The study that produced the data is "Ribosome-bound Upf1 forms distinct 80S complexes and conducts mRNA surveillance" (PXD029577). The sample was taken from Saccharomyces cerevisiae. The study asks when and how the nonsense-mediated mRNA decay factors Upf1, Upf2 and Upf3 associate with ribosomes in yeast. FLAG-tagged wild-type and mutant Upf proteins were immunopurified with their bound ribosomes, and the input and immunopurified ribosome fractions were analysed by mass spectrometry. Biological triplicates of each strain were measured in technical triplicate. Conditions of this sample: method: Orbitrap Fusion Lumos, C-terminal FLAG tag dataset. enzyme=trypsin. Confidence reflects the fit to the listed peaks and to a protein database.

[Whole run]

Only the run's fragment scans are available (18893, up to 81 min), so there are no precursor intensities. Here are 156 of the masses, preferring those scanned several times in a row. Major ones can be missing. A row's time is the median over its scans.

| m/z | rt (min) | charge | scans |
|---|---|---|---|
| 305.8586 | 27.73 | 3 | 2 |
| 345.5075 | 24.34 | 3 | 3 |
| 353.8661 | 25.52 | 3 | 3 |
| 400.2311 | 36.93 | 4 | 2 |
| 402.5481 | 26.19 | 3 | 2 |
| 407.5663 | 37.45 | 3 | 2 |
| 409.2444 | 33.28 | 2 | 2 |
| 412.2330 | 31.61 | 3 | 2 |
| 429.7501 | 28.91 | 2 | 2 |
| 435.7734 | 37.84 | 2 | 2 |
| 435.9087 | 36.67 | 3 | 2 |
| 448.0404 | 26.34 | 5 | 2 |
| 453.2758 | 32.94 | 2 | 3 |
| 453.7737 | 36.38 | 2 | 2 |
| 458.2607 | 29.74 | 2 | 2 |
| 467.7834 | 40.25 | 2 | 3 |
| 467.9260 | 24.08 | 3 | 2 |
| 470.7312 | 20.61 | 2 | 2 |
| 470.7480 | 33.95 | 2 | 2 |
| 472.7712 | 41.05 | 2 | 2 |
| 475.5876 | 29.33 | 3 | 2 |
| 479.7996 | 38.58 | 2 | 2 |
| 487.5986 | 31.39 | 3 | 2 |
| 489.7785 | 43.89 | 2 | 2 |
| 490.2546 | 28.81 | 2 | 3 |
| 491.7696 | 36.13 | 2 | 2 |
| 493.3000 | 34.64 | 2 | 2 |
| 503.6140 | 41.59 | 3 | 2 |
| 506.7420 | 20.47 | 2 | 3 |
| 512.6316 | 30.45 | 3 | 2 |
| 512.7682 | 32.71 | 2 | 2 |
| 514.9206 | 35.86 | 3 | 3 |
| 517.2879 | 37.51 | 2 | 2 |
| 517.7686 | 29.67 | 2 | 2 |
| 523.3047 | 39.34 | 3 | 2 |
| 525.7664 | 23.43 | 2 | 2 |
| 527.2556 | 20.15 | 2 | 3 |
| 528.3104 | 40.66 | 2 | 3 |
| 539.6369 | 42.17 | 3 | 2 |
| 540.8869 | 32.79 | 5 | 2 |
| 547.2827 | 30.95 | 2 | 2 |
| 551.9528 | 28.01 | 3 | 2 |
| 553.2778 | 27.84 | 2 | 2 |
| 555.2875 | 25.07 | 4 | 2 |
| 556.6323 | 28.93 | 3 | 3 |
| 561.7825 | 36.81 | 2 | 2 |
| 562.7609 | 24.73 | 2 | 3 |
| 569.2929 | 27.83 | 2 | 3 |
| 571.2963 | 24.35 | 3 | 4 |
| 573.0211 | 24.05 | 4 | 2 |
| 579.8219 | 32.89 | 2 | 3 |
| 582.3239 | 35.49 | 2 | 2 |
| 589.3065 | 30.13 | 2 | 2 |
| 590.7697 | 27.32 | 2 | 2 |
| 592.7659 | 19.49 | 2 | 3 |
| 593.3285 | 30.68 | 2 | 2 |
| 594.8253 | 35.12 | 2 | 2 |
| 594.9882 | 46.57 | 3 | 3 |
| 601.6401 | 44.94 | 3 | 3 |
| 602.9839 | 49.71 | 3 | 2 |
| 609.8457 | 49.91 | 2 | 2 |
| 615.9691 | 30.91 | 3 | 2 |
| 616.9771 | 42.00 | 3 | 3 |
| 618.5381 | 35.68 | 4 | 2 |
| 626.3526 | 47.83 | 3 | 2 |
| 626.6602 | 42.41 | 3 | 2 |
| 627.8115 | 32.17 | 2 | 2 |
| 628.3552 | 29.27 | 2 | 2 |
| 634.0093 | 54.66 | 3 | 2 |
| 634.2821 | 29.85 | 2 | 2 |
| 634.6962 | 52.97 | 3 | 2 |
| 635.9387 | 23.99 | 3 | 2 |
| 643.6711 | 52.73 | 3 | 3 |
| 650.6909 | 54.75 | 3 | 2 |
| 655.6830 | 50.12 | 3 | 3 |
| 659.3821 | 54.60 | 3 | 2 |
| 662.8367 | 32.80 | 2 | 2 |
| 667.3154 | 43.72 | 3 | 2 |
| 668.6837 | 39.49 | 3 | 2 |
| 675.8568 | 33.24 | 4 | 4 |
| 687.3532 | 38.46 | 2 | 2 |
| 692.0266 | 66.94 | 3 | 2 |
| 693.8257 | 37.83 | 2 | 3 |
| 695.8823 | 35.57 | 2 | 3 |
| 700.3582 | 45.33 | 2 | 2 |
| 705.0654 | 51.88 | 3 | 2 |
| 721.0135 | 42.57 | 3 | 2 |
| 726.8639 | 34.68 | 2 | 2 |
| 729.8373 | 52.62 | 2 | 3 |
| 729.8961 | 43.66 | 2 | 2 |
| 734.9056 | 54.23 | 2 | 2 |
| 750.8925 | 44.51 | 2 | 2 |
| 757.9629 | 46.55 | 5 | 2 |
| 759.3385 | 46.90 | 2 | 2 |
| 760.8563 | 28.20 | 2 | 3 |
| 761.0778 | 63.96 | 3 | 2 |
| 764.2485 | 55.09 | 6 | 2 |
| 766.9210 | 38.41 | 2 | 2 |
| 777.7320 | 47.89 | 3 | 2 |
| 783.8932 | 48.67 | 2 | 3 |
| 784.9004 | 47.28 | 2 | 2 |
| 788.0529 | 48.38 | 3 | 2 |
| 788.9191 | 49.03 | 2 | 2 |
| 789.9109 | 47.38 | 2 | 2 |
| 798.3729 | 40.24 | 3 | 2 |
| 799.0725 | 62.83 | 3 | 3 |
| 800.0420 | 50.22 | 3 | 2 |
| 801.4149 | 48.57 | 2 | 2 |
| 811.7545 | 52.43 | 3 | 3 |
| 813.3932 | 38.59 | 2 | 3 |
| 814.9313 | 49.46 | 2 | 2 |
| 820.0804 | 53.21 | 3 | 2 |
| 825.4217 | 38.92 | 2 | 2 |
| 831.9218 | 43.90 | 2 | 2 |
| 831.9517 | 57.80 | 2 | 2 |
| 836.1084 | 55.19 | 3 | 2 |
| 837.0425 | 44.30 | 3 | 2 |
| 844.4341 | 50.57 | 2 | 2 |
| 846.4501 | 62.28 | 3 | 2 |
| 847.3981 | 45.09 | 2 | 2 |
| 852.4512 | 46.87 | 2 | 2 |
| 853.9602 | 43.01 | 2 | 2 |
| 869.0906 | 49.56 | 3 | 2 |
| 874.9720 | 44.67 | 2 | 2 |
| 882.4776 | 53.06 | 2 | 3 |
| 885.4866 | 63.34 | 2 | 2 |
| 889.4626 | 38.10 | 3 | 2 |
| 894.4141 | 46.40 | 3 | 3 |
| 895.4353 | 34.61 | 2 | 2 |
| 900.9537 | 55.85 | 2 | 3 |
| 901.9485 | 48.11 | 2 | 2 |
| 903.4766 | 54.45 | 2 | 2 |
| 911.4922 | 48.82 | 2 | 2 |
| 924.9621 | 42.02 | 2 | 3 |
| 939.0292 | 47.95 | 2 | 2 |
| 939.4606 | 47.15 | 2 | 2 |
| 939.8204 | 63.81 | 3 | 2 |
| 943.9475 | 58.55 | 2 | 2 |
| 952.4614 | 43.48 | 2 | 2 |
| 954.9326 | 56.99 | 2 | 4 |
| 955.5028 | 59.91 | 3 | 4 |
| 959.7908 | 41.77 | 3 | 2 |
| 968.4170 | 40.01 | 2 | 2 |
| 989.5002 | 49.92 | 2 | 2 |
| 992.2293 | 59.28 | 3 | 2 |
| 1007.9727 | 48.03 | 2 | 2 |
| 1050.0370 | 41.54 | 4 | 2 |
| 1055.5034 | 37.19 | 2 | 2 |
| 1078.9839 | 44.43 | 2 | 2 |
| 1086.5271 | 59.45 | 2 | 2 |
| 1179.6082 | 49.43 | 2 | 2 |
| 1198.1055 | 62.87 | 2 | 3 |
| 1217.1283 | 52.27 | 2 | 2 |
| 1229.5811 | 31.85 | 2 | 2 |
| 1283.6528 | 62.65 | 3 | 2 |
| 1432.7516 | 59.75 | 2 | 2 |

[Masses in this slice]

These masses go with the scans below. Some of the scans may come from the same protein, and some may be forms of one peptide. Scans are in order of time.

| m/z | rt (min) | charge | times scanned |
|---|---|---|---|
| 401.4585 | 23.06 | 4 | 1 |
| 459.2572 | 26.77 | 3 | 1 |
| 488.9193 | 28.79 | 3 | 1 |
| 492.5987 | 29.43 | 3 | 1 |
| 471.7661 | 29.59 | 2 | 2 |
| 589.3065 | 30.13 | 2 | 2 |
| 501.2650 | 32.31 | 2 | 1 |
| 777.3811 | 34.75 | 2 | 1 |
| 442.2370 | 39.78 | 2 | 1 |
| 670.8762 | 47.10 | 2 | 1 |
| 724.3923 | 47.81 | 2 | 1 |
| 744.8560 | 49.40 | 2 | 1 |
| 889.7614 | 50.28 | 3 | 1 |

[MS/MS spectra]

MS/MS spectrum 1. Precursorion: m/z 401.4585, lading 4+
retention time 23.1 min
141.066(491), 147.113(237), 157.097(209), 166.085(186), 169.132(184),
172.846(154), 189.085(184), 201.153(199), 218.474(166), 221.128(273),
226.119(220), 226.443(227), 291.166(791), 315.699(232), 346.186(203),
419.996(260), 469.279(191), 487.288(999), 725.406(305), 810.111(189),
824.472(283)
What each peak is: 147.113 = y_1 +K, 291.166 = y_3 +SG, 487.288 = y_5 +PV, 469.279 = y_5-18
Candidate: ADTTFDKVTHPVSGK
Probability: 90%
From: GPI ethanolamine phosphate transferase 1 (MCD4, P36051)

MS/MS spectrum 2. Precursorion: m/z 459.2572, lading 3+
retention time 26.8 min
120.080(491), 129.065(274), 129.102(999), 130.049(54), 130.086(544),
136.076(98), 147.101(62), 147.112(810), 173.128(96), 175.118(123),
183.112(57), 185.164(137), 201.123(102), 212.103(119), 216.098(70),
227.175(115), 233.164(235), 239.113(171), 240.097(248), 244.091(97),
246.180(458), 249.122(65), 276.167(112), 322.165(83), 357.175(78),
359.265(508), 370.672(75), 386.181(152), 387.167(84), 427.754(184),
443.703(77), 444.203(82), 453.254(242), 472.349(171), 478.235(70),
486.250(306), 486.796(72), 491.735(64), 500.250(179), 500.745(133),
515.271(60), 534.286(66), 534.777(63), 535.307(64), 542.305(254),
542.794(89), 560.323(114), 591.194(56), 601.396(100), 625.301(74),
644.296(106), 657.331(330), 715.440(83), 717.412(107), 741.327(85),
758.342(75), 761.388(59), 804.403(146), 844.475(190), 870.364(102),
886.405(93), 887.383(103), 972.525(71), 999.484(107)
What each peak is: 147.112 = y_1 +K, 246.180 = y_2 +V, 359.265 = y_3 +L, 472.349 = y_4 +I, 601.396 = y_5 +E, 715.440 = y_6 +N, 844.475 = y_7 +E, 486.796 = y_8(2+) +K, 560.323 = y_9(2+) +F, 129.102 = y_1-18, 130.086 = y_1-17, 239.113 = b_2-18, 240.097 = b_2-17, 386.181 = b_3-18, 387.167 = b_3-17, 644.296 = b_5-17, 322.165 = b_5-18(2+), 758.342 = b_6-17, 886.405 = b_7-18, 887.383 = b_7-17, 443.703 = b_7-18(2+), 444.203 = b_7-17(2+), 999.484 = b_8-18, 500.250 = b_8-18(2+), 500.745 = b_8-17(2+), 453.254 = p-18(3+), 216.098 = int. EN-28, 227.175 = int. IL, 244.091 = int. EN, 357.175 = int. NEI, 120.080 = imm. F
Candidate: QQFKENEILVK
Probability: 99%
From: Small ribosomal subunit protein uS14m (MRP2, P10663)

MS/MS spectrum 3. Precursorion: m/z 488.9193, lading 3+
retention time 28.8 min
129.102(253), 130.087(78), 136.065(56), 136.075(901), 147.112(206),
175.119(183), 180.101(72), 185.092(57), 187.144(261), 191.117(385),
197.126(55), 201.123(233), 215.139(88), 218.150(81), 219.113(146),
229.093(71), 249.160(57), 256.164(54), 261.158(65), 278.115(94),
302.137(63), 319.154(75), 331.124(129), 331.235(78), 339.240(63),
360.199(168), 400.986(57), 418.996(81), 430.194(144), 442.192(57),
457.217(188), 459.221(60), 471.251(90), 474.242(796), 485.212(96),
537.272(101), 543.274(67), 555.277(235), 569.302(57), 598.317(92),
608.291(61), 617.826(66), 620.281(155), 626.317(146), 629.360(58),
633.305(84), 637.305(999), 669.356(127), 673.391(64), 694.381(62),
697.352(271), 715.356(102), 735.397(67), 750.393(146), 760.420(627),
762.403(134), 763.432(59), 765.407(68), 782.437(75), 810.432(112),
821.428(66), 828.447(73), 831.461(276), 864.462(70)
What each peak is: 175.119 = y_1 +R, 360.199 = y_3 +NA, 474.242 = y_4 +N, 637.305 = y_5 +Y, 319.154 = y_5(2+), 750.393 = y_6 +L, 821.428 = y_7 +A, 715.356 = b_7, 828.447 = b_8 +L, 457.217 = y_4-17, 620.281 = y_5-17, 442.192 = b_4-18, 555.277 = b_5-18, 626.317 = b_6-18, 697.352 = b_7-18, 810.432 = b_8-18, 229.093 = int. NN, 256.164 = int. LAA, 278.115 = int. YN, 136.075 = imm. Y
Candidate: ESDKLAALYNNAR
Probability: 99%
From: GPI ethanolamine phosphate transferase 1 (MCD4, P36051)

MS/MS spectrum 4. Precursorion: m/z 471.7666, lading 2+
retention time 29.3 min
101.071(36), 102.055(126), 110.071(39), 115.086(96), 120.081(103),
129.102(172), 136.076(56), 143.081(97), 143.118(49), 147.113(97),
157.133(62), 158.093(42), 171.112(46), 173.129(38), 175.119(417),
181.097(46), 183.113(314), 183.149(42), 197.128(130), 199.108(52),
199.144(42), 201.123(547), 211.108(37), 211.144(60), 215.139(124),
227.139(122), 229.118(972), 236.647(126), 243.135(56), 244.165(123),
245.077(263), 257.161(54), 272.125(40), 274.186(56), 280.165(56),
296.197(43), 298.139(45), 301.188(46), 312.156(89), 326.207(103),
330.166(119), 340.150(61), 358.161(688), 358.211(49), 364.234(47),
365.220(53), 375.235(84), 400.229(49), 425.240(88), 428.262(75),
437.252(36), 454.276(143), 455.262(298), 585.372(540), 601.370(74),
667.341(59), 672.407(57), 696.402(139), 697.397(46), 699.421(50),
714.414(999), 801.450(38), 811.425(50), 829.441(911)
What each peak is: 175.119 = y_1 +R, 274.186 = y_2 +V, 375.235 = y_3 +T, 236.647 = y_4(2+) +P, 585.372 = y_5 +L, 714.414 = y_6 +E, 829.441 = y_7 +D, 229.118 = b_2 +LD, 358.161 = b_3 +E, 158.093 = y_1-17, 257.161 = y_2-17, 358.211 = y_3-17, 454.276 = y_4-18, 455.262 = y_4-17, 696.402 = y_6-18, 811.425 = y_7-18, 211.108 = b_2-18, 340.150 = b_3-18, 201.123 = a_2, 330.166 = a_3, 171.112 = int. PT-28, 181.097 = int. PT-18, 183.149 = int. LP-28, 199.108 = int. PT, 211.144 = int. LP, 215.139 = int. EL-28, 243.135 = int. EL, 245.077 = int. DE, 102.055 = imm. E
Candidate: LDELPTVR
Probability: 99%
From: Large ribosomal subunit protein uL29m (MRPL4, P36517)
Looks chimeric with: AAEAPIFPK/2 at m/z 472.27, with 143.081 = b_2, 147.113 = y_1, 244.165 = y_2, 272.125 = b_3, 601.370 = y_5, 672.407 = y_6, 801.450 = y_7

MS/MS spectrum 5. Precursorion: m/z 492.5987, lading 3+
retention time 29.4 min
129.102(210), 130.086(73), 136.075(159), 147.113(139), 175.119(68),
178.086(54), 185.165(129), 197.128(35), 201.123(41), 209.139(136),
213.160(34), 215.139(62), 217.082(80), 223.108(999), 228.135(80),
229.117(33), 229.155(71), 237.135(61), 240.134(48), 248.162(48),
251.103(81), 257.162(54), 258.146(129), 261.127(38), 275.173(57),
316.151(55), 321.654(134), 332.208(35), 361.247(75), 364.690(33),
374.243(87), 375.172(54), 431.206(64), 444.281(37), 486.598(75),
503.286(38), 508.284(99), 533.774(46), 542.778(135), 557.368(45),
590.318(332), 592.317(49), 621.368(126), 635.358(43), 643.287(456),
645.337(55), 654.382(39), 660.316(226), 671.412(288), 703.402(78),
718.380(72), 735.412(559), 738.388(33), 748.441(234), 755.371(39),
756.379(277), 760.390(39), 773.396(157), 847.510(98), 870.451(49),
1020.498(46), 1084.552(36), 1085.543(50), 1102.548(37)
What each peak is: 147.113 = y_1 +K, 275.173 = y_2 +Q, 374.243 = y_3 +V, 503.286 = y_4 +E, 590.318 = y_5 +S, 703.402 = y_6 +I, 660.316 = b_5, 773.396 = b_6 +I, 1102.548 = b_9 +ISE, 129.102 = y_1-18, 130.086 = y_1-17, 257.162 = y_2-18, 258.146 = y_2-17, 431.206 = b_3-17, 643.287 = b_5-17, 321.654 = b_5-18(2+), 756.379 = b_6-17, 1084.552 = b_9-18, 1085.543 = b_9-17, 542.778 = b_9-18(2+), 592.317 = b_10-18(2+), 486.598 = p-18(3+), 316.151 = int. SEV, 136.075 = imm. Y
Candidate: QYRPDIISEVQK
Probability: 99%
From: Vacuolar basic amino acid transporter VSB1 (VSB1, P53273)

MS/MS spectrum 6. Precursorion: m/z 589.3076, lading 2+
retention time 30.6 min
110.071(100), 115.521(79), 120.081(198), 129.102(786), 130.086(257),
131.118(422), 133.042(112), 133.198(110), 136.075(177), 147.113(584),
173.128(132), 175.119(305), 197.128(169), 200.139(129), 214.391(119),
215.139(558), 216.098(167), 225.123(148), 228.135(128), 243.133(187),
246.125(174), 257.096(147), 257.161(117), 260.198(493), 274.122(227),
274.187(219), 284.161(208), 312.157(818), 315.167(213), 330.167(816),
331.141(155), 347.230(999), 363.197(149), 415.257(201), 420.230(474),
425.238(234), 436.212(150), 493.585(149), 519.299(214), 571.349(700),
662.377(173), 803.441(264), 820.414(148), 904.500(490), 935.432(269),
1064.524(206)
What each peak is: 147.113 = y_1 +K, 260.198 = y_2 +I, 420.230 = y_3 +C[Carbamidomethyl], 519.299 = y_4 +V, 803.441 = y_7 +NVA, 904.500 = y_8 +T, 1064.524 = y_9 +C[Carbamidomethyl], 274.122 = b_2 +LC[Carbamidomethyl], 129.102 = y_1-18, 130.086 = y_1-17, 246.125 = a_2, 315.167 = int. TNV, 331.141 = int. AVC[Carbamidomethyl], 133.042 = imm. C(cam)
Candidate: LC[Carbamidomethyl]TNVAVC[Carbamidomethyl]IK
Probability: 99%
From: Large ribosomal subunit protein uL16m (MRPL16, P38064)

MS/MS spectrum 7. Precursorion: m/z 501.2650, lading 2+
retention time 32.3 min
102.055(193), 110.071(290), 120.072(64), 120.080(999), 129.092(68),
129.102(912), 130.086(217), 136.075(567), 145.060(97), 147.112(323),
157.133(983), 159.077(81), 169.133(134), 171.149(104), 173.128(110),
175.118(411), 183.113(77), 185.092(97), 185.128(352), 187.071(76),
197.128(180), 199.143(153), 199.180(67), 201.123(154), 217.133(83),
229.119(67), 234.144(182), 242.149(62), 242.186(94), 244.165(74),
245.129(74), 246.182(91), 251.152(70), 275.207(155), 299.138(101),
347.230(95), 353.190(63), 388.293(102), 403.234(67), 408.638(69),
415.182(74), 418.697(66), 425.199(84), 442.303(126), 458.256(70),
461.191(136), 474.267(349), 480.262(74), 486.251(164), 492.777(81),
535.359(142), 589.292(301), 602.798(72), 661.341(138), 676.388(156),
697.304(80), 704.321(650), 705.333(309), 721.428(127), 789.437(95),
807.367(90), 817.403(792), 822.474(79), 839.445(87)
What each peak is: 175.118 = y_1 +R, 403.234 = y_3 +LD, 474.267 = y_4 +A, 589.292 = y_5 +D, 704.321 = y_6 +D, 817.403 = y_7 +I, 185.128 = b_2 +AI, 157.133 = a_2, 415.182 = int. IDDA
Candidate: AIIDDALDR
Probability: 99%
From: Methylenetetrahydrofolate reductase 1 (MET12, P46151)

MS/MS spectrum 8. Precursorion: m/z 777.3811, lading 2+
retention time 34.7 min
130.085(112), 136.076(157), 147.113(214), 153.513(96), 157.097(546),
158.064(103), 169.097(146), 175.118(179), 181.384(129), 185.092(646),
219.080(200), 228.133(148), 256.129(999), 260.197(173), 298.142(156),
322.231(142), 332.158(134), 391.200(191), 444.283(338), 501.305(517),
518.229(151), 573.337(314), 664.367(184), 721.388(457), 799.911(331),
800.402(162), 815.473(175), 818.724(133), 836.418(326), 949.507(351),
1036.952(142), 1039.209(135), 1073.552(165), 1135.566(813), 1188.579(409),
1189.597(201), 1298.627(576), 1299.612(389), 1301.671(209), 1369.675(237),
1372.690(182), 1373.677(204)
What each peak is: 147.113 = y_1 +K, 260.197 = y_2 +I, 444.283 = y_4 +PS, 501.305 = y_5 +G, 664.367 = y_6 +Y, 721.388 = y_7 +G, 836.418 = y_8 +D, 949.507 = y_9 +I, 1135.566 = y_11 +GE, 1298.627 = y_12 +Y, 1369.675 = y_13 +A, 185.092 = b_2 +SP, 256.129 = b_3 +A, 130.085 = y_1-17, 157.097 = a_2, 228.133 = a_3, 169.097 = int. PA, 332.158 = int. PAY, 518.229 = int. PAYGE, 136.076 = imm. Y
Candidate: SPAYGEIDGYGPSIK
Probability: 99%
From: Methylenetetrahydrofolate reductase 1 (MET12, P46151)

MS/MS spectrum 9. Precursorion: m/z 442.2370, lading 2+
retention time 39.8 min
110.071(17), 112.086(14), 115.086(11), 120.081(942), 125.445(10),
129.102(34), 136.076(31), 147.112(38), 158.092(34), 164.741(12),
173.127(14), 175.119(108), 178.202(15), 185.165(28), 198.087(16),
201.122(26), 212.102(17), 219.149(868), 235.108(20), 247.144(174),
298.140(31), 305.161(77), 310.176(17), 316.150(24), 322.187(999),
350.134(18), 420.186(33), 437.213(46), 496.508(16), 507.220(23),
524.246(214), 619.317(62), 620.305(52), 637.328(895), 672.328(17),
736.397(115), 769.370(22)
What each peak is: 175.119 = y_1 +R, 322.187 = y_2 +F, 437.213 = y_3 +D, 524.246 = y_4 +S, 637.328 = y_5 +L, 736.397 = y_6 +V, 247.144 = b_2 +FV, 158.092 = y_1-17, 305.161 = y_2-17, 420.186 = y_3-17, 507.220 = y_4-17, 619.317 = y_5-18, 620.305 = y_5-17, 219.149 = a_2, 173.127 = int. LS-28, 201.122 = int. LS, 298.140 = int. LSD-18, 316.150 = int. LSD, 350.134 = int. SDF, 112.086 = imm. R-17, 120.081 = imm. F
Candidate: FVLSDFR
Probability: 99%
From: Small ribosomal subunit protein uS14m (MRP2, P10663)

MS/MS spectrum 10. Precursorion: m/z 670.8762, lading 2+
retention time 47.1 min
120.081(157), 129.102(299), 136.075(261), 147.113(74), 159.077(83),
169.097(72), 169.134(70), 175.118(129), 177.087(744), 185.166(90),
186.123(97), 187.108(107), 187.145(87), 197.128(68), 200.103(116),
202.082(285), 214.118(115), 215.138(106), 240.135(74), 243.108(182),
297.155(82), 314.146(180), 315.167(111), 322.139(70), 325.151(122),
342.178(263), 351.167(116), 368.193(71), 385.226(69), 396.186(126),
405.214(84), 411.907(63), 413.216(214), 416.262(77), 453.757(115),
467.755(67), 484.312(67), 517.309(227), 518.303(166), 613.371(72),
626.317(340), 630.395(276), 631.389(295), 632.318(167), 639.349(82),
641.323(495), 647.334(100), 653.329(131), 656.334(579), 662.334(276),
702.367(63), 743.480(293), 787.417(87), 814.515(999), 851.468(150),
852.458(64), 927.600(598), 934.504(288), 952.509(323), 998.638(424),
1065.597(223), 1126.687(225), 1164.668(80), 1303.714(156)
What each peak is: 177.087 = y_2 +SA, 405.214 = b_3 +FKE, 518.303 = b_4 +L, 631.389 = b_5 +L, 851.468 = b_7 +GY, 952.509 = b_8 +T, 1065.597 = b_9 +L, 1164.668 = b_10 +V, 159.077 = y_2-18, 613.371 = b_5-18, 934.504 = b_8-18, 467.755 = b_8-18(2+), 322.139 = int. GYT, 484.312 = int. KELL, 120.081 = imm. F, 136.075 = imm. Y
Candidate: FKELLGYTLVSA
Probability: 99%
From: Vacuolar basic amino acid transporter VSB1 (VSB1, P53273)

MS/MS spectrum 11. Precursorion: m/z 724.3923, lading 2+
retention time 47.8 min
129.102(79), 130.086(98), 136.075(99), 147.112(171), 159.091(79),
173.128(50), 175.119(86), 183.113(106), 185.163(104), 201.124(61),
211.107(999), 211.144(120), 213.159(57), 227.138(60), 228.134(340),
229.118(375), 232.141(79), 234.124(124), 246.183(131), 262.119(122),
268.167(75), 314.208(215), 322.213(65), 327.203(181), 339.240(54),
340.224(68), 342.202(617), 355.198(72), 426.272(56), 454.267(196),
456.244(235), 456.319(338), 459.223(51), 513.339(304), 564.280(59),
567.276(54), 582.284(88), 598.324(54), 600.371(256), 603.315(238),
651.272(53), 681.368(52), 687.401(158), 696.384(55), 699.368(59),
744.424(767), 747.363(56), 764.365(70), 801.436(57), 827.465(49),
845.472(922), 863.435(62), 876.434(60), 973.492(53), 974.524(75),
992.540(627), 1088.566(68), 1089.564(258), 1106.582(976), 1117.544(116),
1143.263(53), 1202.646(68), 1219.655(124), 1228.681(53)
What each peak is: 147.112 = y_1 +K, 246.183 = y_2 +V, 456.319 = y_4 +PL, 513.339 = y_5 +G, 600.371 = y_6 +S, 687.401 = y_7 +S, 744.424 = y_8 +G, 845.472 = y_9 +T, 992.540 = y_10 +F, 1106.582 = y_11 +N, 229.118 = b_2 +[Acetyl]-SV, 342.202 = b_3 +I, 456.244 = b_4 +N, 603.315 = b_5 +F, 129.102 = y_1-18, 130.086 = y_1-17, 827.465 = y_9-18, 974.524 = y_10-18, 1088.566 = y_11-18, 1089.564 = y_11-17, 1202.646 = y_12-17, 211.107 = b_2-18, 201.124 = a_2, 314.208 = a_3, 185.163 = int. VI-28, 211.144 = int. PL, 213.159 = int. VI, 228.134 = int. IN, 234.124 = int. NF-28, 262.119 = int. NF, 268.167 = int. GPL, 327.203 = int. VIN, 355.198 = int. SGPL
Candidate: [Acetyl]-SVINFTGSSGPLVK
Probability: 99%
From: N-(5'-phosphoribosyl)anthranilate isomerase (TRP1, P00912)

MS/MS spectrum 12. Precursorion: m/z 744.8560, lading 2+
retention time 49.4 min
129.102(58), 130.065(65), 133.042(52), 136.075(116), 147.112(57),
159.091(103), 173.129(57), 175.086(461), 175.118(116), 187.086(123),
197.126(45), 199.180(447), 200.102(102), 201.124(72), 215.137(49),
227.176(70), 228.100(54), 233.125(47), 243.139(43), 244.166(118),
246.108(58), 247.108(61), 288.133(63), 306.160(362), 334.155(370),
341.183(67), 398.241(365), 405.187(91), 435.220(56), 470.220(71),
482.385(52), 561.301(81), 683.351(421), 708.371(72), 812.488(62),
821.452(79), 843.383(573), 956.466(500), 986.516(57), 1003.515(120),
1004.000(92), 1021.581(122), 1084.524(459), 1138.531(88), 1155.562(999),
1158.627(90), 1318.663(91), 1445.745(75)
What each peak is: 175.118 = y_1 +R, 683.351 = y_5, 843.383 = y_6 +C[Carbamidomethyl], 956.466 = y_7 +L, 1084.524 = y_8 +Q, 1155.562 = y_9 +A, 334.155 = b_2 +FW, 470.220 = y_7-17(2+), 1138.531 = y_9-17, 306.160 = a_2, 200.102 = int. AQ, 133.042 = imm. C(cam), 136.075 = imm. Y, 159.091 = imm. W
Candidate: FWAQLC[Carbamidomethyl]PYFTR
Probability: 99%
From: Vacuolar basic amino acid transporter VSB1 (VSB1, P53273)

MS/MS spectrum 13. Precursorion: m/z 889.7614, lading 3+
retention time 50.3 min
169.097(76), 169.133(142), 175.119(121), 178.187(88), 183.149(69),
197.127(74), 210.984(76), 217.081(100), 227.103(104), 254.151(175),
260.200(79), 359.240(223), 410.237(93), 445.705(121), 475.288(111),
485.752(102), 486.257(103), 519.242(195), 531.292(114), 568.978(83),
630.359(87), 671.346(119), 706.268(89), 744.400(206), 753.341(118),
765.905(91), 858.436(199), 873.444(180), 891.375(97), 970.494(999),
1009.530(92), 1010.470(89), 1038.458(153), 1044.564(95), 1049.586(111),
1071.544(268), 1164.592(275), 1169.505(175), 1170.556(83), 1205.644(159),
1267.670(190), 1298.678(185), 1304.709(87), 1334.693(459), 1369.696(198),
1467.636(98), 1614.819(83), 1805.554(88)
What each peak is: 175.119 = y_1 +R, 359.240 = y_3 +AL, 531.292 = y_5 +GD, 630.359 = y_6 +V, 744.400 = y_7 +N, 873.444 = y_8 +E, 970.494 = y_9 +P, 485.752 = y_9(2+), 1071.544 = y_10 +T, 1298.678 = y_13 +GGL, 1369.696 = y_14 +A, 1038.458 = b_9, 1010.470 = b_19-18(2+), 217.081 = int. ES, 227.103 = int. PE, 486.257 = y_9(2+) isotope
Candidate: [Gln->pyro-Glu]-QESPESLHFM[Oxidation]LAGGLTPENVGDALR
Probability: 99%
From: N-(5'-phosphoribosyl)anthranilate isomerase (TRP1, P00912)

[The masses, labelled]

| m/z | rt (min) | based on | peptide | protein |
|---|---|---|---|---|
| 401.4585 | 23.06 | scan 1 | ADTTFDKVTHPVSGK | MCD4 |
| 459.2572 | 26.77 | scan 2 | QQFKENEILVK | MRP2 |
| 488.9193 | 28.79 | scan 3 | ESDKLAALYNNAR | MCD4 |
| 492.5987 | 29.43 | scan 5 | QYRPDIISEVQK | VSB1 |
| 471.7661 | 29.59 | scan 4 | LDELPTVR | MRPL4 |
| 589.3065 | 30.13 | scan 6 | LC[Carbamidomethyl]TNVAVC[Carbamidomethyl]IK | MRPL16 |
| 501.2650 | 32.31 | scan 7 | AIIDDALDR | MET12 |
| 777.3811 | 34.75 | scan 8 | SPAYGEIDGYGPSIK | MET12 |
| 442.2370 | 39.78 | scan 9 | FVLSDFR | MRP2 |
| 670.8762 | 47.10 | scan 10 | FKELLGYTLVSA | VSB1 |
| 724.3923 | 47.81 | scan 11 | [Acetyl]-SVINFTGSSGPLVK | TRP1 |
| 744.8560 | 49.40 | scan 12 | FWAQLC[Carbamidomethyl]PYFTR | VSB1 |
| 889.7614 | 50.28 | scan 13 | [Gln->pyro-Glu]-QESPESLHFM[Oxidation]LAGGLTPENVGDALR | TRP1 |

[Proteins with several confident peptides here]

- Scans 1 and 3: 2 peptides of GPI ethanolamine phosphate transferase 1 (MCD4, P36051). These scans cover residues 61-75 and 361-373 of its 919 residues.
- Scans 2 and 9: 2 peptides of Small ribosomal subunit protein uS14m (MRP2, P10663). These scans cover residues 29-39 and 86-92 of its 115 residues.
- Scans 5, 10 and 12: 3 peptides of Vacuolar basic amino acid transporter VSB1 (VSB1, P53273). These scans cover residues 891-902, 910-920 and 1025-1036 of its 1036 residues.
- Scans 7 and 8: 2 peptides of Methylenetetrahydrofolate reductase 1 (MET12, P46151). These scans cover residues 87-95 and 421-435 of its 657 residues.
- Scans 11 and 13: 2 peptides of N-(5'-phosphoribosyl)anthranilate isomerase (TRP1, P00912). These scans cover residues 2-15 and 167-191 of its 224 residues.